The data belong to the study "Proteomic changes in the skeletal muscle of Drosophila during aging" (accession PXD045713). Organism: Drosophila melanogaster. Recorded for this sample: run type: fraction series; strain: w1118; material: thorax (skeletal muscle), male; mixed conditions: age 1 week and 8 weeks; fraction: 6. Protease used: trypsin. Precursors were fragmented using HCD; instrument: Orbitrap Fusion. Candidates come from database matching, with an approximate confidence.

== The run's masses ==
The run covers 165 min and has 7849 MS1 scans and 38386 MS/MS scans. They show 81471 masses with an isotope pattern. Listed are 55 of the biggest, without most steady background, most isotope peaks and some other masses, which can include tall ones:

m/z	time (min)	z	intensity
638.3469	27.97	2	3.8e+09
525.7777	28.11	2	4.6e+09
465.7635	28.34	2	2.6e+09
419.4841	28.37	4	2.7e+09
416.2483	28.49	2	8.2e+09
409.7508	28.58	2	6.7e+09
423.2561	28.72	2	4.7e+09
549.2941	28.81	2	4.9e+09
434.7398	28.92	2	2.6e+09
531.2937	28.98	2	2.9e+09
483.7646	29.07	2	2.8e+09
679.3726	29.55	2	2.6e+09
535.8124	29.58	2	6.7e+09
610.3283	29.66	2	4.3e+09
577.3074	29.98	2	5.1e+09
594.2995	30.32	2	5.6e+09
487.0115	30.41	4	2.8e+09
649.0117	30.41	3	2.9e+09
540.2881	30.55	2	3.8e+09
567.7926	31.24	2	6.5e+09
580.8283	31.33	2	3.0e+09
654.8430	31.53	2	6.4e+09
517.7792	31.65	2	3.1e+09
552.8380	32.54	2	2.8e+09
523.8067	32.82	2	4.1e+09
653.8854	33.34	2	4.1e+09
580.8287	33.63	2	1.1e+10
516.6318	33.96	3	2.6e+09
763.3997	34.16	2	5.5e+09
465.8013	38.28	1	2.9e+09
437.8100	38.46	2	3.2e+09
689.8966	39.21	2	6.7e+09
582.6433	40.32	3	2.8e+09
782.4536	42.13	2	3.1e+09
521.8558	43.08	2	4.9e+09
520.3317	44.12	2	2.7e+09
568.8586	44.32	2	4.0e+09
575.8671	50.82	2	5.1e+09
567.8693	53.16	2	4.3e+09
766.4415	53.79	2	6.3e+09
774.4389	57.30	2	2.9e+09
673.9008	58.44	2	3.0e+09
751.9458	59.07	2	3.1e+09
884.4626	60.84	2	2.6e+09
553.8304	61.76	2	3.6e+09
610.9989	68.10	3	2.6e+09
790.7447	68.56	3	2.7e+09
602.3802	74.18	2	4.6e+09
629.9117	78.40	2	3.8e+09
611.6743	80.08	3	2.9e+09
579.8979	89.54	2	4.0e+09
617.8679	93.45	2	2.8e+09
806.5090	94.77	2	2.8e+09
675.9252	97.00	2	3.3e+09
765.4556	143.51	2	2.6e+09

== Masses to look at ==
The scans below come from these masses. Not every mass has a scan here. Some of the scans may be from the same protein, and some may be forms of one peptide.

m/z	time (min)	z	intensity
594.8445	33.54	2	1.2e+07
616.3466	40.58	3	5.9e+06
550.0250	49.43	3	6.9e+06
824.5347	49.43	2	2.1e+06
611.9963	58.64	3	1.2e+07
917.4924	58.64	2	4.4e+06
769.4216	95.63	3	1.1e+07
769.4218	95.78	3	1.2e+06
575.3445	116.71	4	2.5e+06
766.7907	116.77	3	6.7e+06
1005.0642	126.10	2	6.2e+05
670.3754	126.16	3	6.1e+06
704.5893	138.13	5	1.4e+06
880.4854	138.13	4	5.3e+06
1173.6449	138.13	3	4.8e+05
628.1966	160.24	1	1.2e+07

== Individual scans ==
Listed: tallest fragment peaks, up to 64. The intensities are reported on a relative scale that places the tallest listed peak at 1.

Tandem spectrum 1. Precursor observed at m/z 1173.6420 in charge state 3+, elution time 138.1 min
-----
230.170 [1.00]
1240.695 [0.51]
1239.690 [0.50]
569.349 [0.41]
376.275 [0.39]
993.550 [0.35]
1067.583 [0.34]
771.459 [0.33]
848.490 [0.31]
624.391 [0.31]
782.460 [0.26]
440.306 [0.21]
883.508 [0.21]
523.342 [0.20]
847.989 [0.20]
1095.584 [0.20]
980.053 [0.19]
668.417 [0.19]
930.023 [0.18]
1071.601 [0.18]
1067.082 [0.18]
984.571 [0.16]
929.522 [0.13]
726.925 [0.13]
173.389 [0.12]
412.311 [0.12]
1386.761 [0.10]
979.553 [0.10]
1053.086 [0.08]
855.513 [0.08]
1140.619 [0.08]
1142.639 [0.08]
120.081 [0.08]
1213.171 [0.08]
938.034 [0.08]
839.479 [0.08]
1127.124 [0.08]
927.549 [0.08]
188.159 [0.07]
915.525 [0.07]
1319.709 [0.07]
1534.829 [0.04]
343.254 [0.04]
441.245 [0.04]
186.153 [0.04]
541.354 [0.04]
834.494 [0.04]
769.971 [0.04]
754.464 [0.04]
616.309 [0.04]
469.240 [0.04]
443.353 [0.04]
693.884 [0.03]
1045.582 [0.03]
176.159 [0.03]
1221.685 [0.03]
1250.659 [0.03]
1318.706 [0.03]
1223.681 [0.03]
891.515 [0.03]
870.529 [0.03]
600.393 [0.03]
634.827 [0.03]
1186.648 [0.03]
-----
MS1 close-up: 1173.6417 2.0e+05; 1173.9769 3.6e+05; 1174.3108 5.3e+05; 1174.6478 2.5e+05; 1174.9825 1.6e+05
Peptide: (+229.16)-PIEVNTPDK(+229.16)LEYQFFPASGGVFTFK(+229.16) (confidence 0.99)
Protein: LD46156p (CG10527, Q8MR08)
Annotation: 230.170: whole tag | 1240.695: y10+i | 1239.690: y10 | 569.349: b3 | 376.275: y1 | 993.550: b13^2 | 1067.583: b14^2+i | 771.459: y4 | 848.490: b11^2+i | 624.391: y3 | 782.460: b5 | 440.306: b2 | 883.508: b6 | 523.342: y2 | 847.989: b11^2 | 1095.584: b8 | 668.417: b4 | 930.023: b12^2+i | 1071.601: y8 | 1067.082: b14^2 | 984.571: y7 | 929.522: b12^2 | 726.925: b9^2 | 412.311: a2 | 1386.761: y11 | 855.513: a6 | 1140.619: b15^2 | 1142.639: y9 | 120.081: immonium F | 839.479: b11-17^2 | 927.549: y6 | 541.354: a3 | 754.464: a5 | 469.240: internal-PASGGV | 693.884: y11^2 | 1221.685: y10-18 | 1318.706: y19^2 | 870.529: y5 | 600.393: internal-K(+229.16)LE

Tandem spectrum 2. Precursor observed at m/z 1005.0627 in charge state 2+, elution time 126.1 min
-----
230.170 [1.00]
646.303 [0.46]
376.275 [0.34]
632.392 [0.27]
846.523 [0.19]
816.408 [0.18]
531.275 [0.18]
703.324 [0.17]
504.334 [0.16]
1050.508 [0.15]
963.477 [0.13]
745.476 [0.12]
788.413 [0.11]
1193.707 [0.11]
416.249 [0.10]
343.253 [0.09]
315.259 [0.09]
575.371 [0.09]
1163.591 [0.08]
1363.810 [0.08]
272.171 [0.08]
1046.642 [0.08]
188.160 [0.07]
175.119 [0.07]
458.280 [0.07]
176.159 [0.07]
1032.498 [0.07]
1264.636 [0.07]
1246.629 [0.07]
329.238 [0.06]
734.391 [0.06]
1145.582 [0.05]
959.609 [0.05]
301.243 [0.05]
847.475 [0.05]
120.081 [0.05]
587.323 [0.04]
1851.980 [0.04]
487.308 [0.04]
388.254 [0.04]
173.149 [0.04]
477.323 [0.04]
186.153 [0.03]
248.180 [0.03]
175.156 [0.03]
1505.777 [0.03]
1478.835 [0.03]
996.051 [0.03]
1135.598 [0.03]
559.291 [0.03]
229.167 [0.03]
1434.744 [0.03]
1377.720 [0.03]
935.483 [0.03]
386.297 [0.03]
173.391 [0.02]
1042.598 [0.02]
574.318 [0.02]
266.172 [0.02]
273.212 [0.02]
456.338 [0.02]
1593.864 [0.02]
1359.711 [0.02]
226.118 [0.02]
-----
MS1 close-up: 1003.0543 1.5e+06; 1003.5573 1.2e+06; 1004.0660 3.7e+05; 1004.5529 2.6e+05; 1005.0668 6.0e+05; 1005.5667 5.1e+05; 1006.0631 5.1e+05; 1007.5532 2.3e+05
Peptide: (+229.16)-WDDGIFSITLGAQK(+229.16) (confidence 0.99)
Protein: L-dopachrome tautomerase yellow-f2 (yellow-f2, Q9VG08)
Annotation: 230.170: whole tag | 646.303: b3 | 376.275: y1 | 632.392: y4 | 846.523: y6 | 816.408: b5 | 531.275: b2 | 703.324: b4 | 504.334: y2 | 1050.508: b7 | 963.477: b6 | 745.476: y5 | 788.413: a5 | 1193.707: y9 | 416.249: b1 | 575.371: y3 | 1163.591: b8 | 1363.810: y11 | 1046.642: y8 | 1032.498: b7-18 | 1264.636: b9 | 1246.629: b9-18 | 1145.582: b8-18 | 959.609: y7 | 120.081: immonium F | 487.308: y2-17 | 388.254: a1 | 1505.777: b12 | 1478.835: y12 | 996.051: parent-18^2 | 1135.598: a8 | 1434.744: b11 | 1377.720: b10 | 935.483: a6 | 1593.864: y13 | 1359.711: b10-18

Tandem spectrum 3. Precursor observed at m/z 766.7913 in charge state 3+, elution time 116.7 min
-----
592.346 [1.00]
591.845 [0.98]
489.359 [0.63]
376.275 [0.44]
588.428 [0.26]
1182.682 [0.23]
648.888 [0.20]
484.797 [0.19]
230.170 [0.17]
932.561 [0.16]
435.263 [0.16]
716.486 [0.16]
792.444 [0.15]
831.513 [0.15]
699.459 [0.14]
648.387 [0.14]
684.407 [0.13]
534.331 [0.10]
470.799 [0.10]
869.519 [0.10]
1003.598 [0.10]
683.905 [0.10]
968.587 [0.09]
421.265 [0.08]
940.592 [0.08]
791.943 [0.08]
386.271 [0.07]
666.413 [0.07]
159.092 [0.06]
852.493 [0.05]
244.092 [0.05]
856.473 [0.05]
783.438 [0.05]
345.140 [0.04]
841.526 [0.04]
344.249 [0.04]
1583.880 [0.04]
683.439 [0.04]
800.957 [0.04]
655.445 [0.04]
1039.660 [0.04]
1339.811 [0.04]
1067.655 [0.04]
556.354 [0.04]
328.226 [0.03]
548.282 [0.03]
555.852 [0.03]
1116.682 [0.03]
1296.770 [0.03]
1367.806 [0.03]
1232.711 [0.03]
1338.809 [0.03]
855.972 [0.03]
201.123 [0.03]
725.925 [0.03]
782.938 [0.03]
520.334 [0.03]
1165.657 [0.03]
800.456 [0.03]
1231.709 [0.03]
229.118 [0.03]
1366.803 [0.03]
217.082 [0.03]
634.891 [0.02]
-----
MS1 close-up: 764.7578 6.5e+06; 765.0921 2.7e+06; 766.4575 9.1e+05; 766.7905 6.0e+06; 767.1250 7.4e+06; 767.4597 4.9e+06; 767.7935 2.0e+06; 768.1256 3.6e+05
Peptide: (+229.16)-RPSIWVVDLATDQVLK(+229.16) (confidence 0.99)
Protein: L-dopachrome tautomerase yellow-f2 (yellow-f2, Q9VG08)
Annotation: 592.346: b8^2+i | 591.845: b8^2 | 489.359: y2 | 376.275: y1 | 588.428: y3 | 1182.682: b8 | 648.888: b9^2+i | 484.797: b6^2 | 230.170: whole tag | 932.561: y6 | 435.263: b5^2 | 716.486: y4 | 831.513: y5 | 699.459: y4-17 | 648.387: b9^2 | 684.407: b10^2+i | 534.331: b7^2 | 869.519: b5 | 1003.598: y7 | 683.905: b10^2 | 968.587: b6 | 940.592: a6 | 791.943: b12^2 | 386.271: b1 | 666.413: b4-17 | 159.092: immonium W | 852.493: b5-17 | 244.092: internal-DQ | 856.473: b13^2+i | 783.438: b12-18^2+i | 345.140: internal-TDQ | 841.526: a5 | 683.439: b4 | 655.445: a4 | 1039.660: a7 | 1339.811: a10+i | 1067.655: b7 | 1116.682: y8 | 1367.806: b10+i | 1232.711: y9+i | 1338.809: a10 | 855.972: b13^2 | 201.123: internal-SI | 782.938: b12-18^2 | 1165.657: b8-17 | 1231.709: y9 | 229.118: internal-DL | 1366.803: b10 | 217.082: internal-TD

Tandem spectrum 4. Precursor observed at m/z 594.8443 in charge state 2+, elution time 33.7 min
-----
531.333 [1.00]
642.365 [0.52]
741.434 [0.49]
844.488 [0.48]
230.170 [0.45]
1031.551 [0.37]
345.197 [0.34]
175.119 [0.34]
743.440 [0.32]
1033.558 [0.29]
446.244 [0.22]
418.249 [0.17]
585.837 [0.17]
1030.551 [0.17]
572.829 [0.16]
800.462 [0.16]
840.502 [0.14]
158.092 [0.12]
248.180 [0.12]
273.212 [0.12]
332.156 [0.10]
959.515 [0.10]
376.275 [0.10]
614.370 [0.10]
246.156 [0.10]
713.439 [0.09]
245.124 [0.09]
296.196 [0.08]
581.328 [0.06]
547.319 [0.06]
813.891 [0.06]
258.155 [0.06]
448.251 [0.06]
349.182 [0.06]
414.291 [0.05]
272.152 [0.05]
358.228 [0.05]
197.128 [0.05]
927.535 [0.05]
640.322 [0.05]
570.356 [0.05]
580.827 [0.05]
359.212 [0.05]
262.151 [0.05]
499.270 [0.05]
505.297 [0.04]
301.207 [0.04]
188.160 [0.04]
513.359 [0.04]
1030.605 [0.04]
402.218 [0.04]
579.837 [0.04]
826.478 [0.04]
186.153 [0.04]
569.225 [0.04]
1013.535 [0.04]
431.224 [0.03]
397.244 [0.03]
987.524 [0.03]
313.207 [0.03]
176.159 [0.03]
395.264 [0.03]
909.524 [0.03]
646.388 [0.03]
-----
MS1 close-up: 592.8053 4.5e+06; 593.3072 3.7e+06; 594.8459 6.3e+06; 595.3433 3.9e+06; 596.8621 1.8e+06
Peptide: (+229.16)-DTPVVVSSR (confidence 0.99)
Protein: L-dopachrome tautomerase yellow-f2 (yellow-f2, Q9VG08)
Annotation: 642.365: b4 | 741.434: b5 | 844.488: y8 | 230.170: whole tag | 345.197: b1 | 175.119: y1 | 743.440: y7 | 446.244: b2 | 418.249: a2 | 585.837: parent-18^2 | 840.502: b6 | 158.092: y1-17 | 332.156: y3-17 | 614.370: a4 | 713.439: a5 | 245.124: y2-17 | 296.196: internal-PVV | 547.319: y5 | 448.251: y4 | 349.182: y3 | 197.128: internal-PV | 927.535: b7 | 262.151: y2 | 826.478: y8-18 | 431.224: y4-17 | 397.244: internal-TPVV | 395.264: internal-PVVV | 909.524: b7-18 | 646.388: y6

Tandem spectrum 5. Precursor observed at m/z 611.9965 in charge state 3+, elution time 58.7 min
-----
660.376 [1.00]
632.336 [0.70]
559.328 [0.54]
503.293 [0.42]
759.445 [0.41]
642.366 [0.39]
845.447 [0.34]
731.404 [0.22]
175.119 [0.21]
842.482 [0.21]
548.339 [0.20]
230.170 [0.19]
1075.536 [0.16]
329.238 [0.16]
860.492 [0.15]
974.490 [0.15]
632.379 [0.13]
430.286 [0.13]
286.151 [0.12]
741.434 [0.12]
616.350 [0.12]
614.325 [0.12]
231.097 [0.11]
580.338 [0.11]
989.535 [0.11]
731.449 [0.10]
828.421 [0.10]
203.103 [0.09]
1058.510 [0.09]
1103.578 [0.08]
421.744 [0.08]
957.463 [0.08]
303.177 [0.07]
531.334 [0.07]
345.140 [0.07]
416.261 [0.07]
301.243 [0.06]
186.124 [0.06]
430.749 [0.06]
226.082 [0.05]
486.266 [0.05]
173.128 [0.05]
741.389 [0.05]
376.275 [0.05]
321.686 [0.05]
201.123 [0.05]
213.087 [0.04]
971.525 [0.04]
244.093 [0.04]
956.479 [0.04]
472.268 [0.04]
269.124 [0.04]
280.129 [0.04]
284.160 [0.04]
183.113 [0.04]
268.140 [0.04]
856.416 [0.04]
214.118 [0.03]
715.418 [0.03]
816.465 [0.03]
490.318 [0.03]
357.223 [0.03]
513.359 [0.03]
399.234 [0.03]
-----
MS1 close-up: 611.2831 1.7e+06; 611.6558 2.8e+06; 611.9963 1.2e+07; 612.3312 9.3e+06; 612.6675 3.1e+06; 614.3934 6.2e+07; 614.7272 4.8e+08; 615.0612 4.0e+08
Peptide: (+229.16)-VTETVTENVESLQR (confidence 0.99)
Protein: Muscle-specific protein 300 kDa, isoform G (Msp300, M9MRJ4)
Annotation: 660.376: b4 | 632.336: y5 | 559.328: b3 | 503.293: y4 | 759.445: b5 | 642.366: b4-18 | 845.447: y7 | 731.404: y6 | 175.119: y1 | 842.482: b6-18 | 230.170: whole tag | 1075.536: y9 | 329.238: b1 | 860.492: b6 | 974.490: y8 | 632.379: a4 | 430.286: b2 | 286.151: y2-17 | 741.434: b5-18 | 614.325: y5-18 | 231.097: internal-TE | 989.535: b7 | 731.449: a5 | 828.421: y7-17 | 203.103: internal-TE-28 | 1058.510: y9-17 | 1103.578: b8 | 957.463: y8-17 | 303.177: y2 | 531.334: a3 | 345.140: internal-TEN | 416.261: y3 | 301.243: a1 | 186.124: internal-NV-28 | 226.082: internal-EN-18 | 486.266: y4-17 | 173.128: internal-TV-28 | 201.123: internal-TV | 213.087: internal-TE-18 | 971.525: b7-18 | 244.093: internal-EN | 956.479: y8-18 | 183.113: internal-TV-18 | 214.118: internal-NV | 399.234: y3-17

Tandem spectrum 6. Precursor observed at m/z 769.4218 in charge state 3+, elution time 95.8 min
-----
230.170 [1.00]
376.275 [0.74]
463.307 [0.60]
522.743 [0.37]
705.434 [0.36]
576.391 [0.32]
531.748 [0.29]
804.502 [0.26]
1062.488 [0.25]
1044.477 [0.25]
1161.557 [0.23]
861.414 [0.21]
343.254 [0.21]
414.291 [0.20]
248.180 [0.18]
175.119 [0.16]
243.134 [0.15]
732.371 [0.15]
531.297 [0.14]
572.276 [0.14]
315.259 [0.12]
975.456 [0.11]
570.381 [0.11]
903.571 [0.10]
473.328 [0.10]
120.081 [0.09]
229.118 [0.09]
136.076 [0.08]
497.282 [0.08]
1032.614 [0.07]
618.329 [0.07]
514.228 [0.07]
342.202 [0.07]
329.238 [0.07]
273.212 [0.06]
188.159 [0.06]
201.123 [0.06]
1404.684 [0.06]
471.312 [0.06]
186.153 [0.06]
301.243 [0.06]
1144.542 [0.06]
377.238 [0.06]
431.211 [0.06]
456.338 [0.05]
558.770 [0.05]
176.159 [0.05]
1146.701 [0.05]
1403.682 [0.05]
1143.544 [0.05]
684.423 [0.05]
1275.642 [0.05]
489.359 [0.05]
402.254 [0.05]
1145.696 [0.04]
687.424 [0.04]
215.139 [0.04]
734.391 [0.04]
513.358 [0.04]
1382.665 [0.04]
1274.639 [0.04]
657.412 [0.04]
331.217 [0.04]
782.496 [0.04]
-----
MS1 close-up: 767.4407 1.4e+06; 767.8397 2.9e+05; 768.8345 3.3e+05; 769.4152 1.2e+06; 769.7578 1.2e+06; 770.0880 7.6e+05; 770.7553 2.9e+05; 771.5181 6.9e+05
Peptide: (+229.16)-TAESNENSVIEVVELSK(+229.16) (confidence 0.99)
Protein: Muscle-specific protein 300 kDa, isoform G (Msp300, M9MRJ4)
Annotation: 230.170: whole tag | 376.275: y1 | 463.307: y2 | 705.434: y4 | 576.391: y3 | 804.502: y5 | 1062.488: b8 | 1044.477: b8-18 | 1161.557: b9 | 861.414: b6 | 243.134: internal-IE | 732.371: b5 | 531.297: b3 | 975.456: b7 | 903.571: y6 | 229.118: internal-EV | 1032.614: y7 | 618.329: b4 | 342.202: internal-VIE | 201.123: internal-LS | 1404.684: b11+i | 1144.542: b9-18+i | 1146.701: y8+i | 1403.682: b11 | 1143.544: b9-18 | 1275.642: b10+i | 402.254: b2 | 1145.696: y8 | 687.424: y4-18 | 215.139: internal-IE-28 | 1274.639: b10 | 331.217: b1

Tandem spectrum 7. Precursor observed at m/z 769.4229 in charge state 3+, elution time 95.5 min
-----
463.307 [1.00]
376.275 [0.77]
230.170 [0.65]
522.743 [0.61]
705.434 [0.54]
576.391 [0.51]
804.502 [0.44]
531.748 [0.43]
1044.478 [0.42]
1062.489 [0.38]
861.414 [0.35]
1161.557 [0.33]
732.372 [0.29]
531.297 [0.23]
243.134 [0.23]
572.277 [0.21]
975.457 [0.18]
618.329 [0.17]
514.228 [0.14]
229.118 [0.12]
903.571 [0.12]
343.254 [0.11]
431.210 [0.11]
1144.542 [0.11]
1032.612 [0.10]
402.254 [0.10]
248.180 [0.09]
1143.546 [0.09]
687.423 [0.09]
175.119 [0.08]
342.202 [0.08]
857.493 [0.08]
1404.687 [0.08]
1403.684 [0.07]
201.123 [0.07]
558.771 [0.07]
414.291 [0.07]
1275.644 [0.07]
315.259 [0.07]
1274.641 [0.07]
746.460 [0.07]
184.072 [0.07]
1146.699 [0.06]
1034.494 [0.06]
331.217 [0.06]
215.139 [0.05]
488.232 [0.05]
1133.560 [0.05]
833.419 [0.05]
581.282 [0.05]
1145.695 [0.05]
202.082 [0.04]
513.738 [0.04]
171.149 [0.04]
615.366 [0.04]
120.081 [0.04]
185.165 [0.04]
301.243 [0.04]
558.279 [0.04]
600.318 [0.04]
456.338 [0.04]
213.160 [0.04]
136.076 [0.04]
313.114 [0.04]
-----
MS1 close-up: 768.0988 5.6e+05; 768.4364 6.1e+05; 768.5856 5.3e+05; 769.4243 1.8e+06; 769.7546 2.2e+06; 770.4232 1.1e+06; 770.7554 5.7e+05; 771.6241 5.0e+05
Same precursor as scan 6 and at about the same time. Recurring here: that scan's y1, y2, y3, y4, y5, y6, y7 and y8.
Peptide: (+229.16)-TAESNENSVIEVVELSK(+229.16) (confidence 0.99)
Protein: Muscle-specific protein 300 kDa, isoform G (Msp300, M9MRJ4)
Annotation: 463.307: y2 | 376.275: y1 | 230.170: whole tag | 705.434: y4 | 576.391: y3 | 804.502: y5 | 1044.478: b8-18 | 1062.489: b8 | 861.414: b6 | 1161.557: b9 | 732.372: b5 | 531.297: b3 | 243.134: internal-IE | 975.457: b7 | 618.329: b4 | 229.118: internal-EV | 903.571: y6 | 1144.542: b9-18+i | 1032.612: y7 | 402.254: b2 | 1143.546: b9-18 | 687.423: y4-18 | 342.202: internal-VIE | 1404.687: b11+i | 1403.684: b11 | 201.123: internal-LS | 1275.644: b10+i | 1274.641: b10 | 184.072: internal-SN-18 | 1146.699: y8+i | 1034.494: a8 | 331.217: b1 | 215.139: internal-IE-28 | 1133.560: a9 | 833.419: a6 | 1145.695: y8 | 202.082: internal-SN | 185.165: internal-VI-28 | 600.318: b4-18 | 213.160: internal-VI

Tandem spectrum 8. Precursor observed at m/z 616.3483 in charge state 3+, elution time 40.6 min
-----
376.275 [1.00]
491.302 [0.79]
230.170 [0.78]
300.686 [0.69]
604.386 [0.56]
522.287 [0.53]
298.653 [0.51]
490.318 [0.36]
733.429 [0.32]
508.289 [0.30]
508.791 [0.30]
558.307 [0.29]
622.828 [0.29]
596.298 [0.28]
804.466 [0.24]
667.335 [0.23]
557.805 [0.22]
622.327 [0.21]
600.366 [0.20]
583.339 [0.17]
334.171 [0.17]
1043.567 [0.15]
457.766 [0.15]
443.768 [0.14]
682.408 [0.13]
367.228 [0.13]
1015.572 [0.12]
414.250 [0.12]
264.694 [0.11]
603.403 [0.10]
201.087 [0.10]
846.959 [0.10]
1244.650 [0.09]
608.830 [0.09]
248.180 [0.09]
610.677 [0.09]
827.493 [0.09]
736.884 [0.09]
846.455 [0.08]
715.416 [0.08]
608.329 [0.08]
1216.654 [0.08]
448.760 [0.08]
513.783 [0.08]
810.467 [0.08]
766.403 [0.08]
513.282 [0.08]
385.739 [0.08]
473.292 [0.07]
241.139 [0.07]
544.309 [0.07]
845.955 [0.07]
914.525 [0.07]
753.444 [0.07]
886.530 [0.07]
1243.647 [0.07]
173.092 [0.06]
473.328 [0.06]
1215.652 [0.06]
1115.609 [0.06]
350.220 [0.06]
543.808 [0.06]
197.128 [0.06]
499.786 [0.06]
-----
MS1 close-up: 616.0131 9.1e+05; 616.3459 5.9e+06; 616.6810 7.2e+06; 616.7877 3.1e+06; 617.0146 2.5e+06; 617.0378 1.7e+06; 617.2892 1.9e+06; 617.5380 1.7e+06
Peptide: (+229.16)-RVDVAGSEAELDK(+229.16) (confidence 0.99)
Protein: Muscle-specific protein 300 kDa, isoform G (Msp300, M9MRJ4)
Annotation: 376.275: y1 | 491.302: y2 | 230.170: whole tag | 300.686: b3^2 | 604.386: y3 | 522.287: b8^2 | 733.429: y4 | 558.307: b9^2+i | 622.828: b10^2+i | 804.466: y5 | 557.805: b9^2 | 622.327: b10^2 | 600.366: b3 | 583.339: b3-17 | 1043.567: b8 | 457.766: b7^2 | 682.408: b4-17 | 1015.572: a8 | 414.250: b6^2 | 201.087: internal-EA | 1244.650: b10+i | 827.493: b6 | 715.416: y4-18 | 1216.654: a10+i | 448.760: b7-18^2 | 513.783: b8-18^2+i | 810.467: b6-17 | 513.282: b8-18^2 | 385.739: b5^2 | 473.292: y2-18 | 914.525: b7 | 753.444: b5-17 | 886.530: a7 | 1243.647: b10 | 173.092: internal-EA-28 | 1215.652: a10 | 350.220: b4^2

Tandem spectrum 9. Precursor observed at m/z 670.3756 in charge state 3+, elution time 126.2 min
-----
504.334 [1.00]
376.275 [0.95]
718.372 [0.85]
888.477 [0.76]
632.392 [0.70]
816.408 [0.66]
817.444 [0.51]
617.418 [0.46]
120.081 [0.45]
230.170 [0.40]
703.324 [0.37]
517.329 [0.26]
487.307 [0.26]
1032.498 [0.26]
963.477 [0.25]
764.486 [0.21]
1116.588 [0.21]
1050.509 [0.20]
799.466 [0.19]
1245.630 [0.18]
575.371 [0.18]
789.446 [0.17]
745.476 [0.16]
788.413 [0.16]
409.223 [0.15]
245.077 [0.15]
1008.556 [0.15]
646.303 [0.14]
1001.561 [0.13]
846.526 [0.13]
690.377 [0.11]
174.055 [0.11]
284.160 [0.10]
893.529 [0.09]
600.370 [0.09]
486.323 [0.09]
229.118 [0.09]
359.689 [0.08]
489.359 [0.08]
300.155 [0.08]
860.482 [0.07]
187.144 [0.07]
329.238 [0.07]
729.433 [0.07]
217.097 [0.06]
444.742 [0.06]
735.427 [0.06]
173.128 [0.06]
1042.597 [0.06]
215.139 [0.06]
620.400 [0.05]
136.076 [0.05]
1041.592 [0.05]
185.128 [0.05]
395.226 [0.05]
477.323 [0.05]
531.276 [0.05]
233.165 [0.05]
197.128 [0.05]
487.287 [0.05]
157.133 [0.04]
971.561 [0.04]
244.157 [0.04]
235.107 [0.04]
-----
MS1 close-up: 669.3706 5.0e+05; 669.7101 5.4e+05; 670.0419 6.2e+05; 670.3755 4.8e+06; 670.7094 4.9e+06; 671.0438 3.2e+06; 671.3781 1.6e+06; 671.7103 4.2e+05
The same neutral mass as scan 2, at another charge and at about the same time. Shared peaks include scan 2's b6, b7, y1, y2, y3, y4, y5 and y6.
Peptide: (+229.16)-WDDGIFSITLGAQK(+229.16) (confidence 0.99)
Protein: L-dopachrome tautomerase yellow-f2 (yellow-f2, Q9VG08)
Annotation: 504.334: y2 | 376.275: y1 | 632.392: y4 | 816.408: b5 | 120.081: immonium F | 230.170: whole tag | 703.324: b4 | 487.307: y2-17 | 1032.498: b7-18 | 963.477: b6 | 1050.509: b7 | 575.371: y3 | 745.476: y5 | 788.413: a5 | 646.303: b3 | 846.526: y6 | 486.323: y2-18 | 187.144: internal-IT-28 | 217.097: internal-FS-18 | 215.139: internal-IT | 531.276: b2 | 197.128: internal-IT-18 | 244.157: y2-17^2 | 235.107: internal-FS

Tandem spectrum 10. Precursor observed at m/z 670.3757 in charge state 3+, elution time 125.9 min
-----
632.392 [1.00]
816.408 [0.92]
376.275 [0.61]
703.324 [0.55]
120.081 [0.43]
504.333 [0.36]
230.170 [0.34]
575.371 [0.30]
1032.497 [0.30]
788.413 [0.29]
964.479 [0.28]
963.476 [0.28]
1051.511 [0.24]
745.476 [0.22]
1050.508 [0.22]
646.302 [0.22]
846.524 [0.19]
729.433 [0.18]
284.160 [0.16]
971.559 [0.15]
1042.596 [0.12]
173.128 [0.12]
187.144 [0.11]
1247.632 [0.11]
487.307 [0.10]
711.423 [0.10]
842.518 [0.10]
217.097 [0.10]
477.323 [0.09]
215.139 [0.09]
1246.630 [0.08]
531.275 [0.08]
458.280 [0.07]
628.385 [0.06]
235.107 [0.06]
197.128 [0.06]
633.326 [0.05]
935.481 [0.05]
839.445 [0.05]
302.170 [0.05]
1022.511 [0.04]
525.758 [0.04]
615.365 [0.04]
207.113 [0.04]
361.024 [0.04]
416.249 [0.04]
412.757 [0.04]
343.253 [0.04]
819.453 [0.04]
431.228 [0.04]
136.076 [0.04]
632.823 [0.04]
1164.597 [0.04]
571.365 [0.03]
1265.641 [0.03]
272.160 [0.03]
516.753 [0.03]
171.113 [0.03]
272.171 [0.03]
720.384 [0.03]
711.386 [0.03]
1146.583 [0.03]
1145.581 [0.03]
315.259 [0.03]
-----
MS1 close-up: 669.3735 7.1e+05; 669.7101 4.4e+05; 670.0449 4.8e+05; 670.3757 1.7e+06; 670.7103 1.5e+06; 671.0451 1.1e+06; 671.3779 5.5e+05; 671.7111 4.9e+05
Same precursor as scan 9 and at about the same time. Shared peaks include scan 9's b6, b7, y1, y2, y3, y4, y5 and y6.
Peptide: (+229.16)-WDDGIFSITLGAQK(+229.16) (confidence 0.99)
Protein: L-dopachrome tautomerase yellow-f2 (yellow-f2, Q9VG08)
Annotation: 632.392: y4 | 816.408: b5 | 376.275: y1 | 703.324: b4 | 120.081: immonium F | 504.333: y2 | 230.170: whole tag | 575.371: y3 | 1032.497: b7-18 | 788.413: a5 | 964.479: b6+i | 963.476: b6 | 1051.511: b7+i | 745.476: y5 | 1050.508: b7 | 646.302: b3 | 846.524: y6 | 284.160: internal-SIT-18 | 187.144: internal-IT-28 | 1247.632: b9-18+i | 487.307: y2-17 | 217.097: internal-FS-18 | 215.139: internal-IT | 1246.630: b9-18 | 531.275: b2 | 235.107: internal-FS | 197.128: internal-IT-18 | 935.481: a6 | 302.170: internal-SIT | 1022.511: a7 | 615.365: y4-17 | 207.113: internal-FS-28 | 416.249: b1 | 272.160: internal-TLG | 171.113: internal-GI | 1146.583: b8-18+i | 1145.581: b8-18

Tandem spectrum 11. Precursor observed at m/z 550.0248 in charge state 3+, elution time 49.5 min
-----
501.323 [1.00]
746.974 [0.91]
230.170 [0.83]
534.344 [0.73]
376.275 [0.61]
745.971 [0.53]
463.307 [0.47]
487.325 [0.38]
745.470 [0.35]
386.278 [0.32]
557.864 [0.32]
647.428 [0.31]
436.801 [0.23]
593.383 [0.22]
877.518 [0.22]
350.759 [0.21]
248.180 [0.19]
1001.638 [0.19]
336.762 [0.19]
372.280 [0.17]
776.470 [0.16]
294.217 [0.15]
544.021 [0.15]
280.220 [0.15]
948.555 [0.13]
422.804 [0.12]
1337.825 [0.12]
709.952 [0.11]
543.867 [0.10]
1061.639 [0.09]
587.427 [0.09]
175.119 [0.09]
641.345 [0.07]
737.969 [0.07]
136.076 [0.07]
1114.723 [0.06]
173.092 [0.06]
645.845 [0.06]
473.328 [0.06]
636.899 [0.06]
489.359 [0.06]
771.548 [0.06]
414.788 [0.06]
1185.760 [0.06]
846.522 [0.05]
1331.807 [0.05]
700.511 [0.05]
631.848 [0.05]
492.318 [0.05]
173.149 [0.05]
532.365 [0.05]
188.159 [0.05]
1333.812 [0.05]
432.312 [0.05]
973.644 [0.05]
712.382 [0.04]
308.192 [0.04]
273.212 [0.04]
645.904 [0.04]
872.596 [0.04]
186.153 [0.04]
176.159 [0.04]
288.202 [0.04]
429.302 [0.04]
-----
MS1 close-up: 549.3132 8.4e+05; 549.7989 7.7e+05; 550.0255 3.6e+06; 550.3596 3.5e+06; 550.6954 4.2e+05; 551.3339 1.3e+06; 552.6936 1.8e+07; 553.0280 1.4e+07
Peptide: (+229.16)-K(+229.16)LATEIASK(+229.16) (confidence 0.99)
Protein: Transcription factor BTF3 (bic, Q9U9Q7)
Annotation: 501.323: b5^2 | 230.170: whole tag | 534.344: y3 | 376.275: y1 | 463.307: y2 | 386.278: b3^2 | 557.864: b6^2 | 647.428: y4 | 436.801: b4^2 | 593.383: b7^2 | 877.518: y6 | 350.759: b2^2 | 1001.638: b5 | 776.470: y5 | 294.217: b1^2 | 544.021: parent-18^3 | 948.555: y7 | 1061.639: y8 | 587.427: b1 | 1114.723: b6 | 173.092: internal-AT | 636.899: b8^2 | 771.548: b3 | 1185.760: b7 | 700.511: b2 | 492.318: b5-18^2 | 973.644: a5 | 872.596: b4

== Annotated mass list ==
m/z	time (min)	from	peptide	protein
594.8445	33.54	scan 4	(+229.16)-DTPVVVSSR	yellow-f2
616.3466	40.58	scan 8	(+229.16)-RVDVAGSEAELDK(+229.16)	Msp300
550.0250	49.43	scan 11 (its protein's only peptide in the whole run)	(+229.16)-K(+229.16)LATEIASK(+229.16)	bic (rests on one peptide)
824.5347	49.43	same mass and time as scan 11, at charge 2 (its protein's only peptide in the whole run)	(+229.16)-K(+229.16)LATEIASK(+229.16)	bic (rests on one peptide)
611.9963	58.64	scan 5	(+229.16)-VTETVTENVESLQR	Msp300
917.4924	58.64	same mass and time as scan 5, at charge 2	(+229.16)-VTETVTENVESLQR	Msp300
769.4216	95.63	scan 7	(+229.16)-TAESNENSVIEVVELSK(+229.16)	Msp300
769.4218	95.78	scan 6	(+229.16)-TAESNENSVIEVVELSK(+229.16)	Msp300
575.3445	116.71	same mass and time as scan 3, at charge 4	(+229.16)-RPSIWVVDLATDQVLK(+229.16)	yellow-f2
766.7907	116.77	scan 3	(+229.16)-RPSIWVVDLATDQVLK(+229.16)	yellow-f2
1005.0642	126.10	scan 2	(+229.16)-WDDGIFSITLGAQK(+229.16)	yellow-f2
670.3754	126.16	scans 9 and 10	(+229.16)-WDDGIFSITLGAQK(+229.16)	yellow-f2
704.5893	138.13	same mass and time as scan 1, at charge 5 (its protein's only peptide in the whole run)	(+229.16)-PIEVNTPDK(+229.16)LEYQFFPASGGVFTFK(+229.16)	LD46156p (Q8MR08) (rests on one peptide)
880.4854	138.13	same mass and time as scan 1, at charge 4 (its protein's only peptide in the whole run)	(+229.16)-PIEVNTPDK(+229.16)LEYQFFPASGGVFTFK(+229.16)	LD46156p (Q8MR08) (rests on one peptide)
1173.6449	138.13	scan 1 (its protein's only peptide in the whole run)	(+229.16)-PIEVNTPDK(+229.16)LEYQFFPASGGVFTFK(+229.16)	LD46156p (Q8MR08) (rests on one peptide)
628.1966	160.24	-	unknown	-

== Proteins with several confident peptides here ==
- Scans 2, 3, 4, 9 and 10: 3 peptides of L-dopachrome tautomerase yellow-f2 (yellow-f2, Q9VG08). These scans cover residues 78-86, 195-210 and 288-301 of its 452 residues.
- Scans 5, 6, 7 and 8: 3 peptides of Muscle-specific protein 300 kDa, isoform G (Msp300, M9MRJ4). These scans cover residues 2427-2457 and 9192-9204 of its 13540 residues.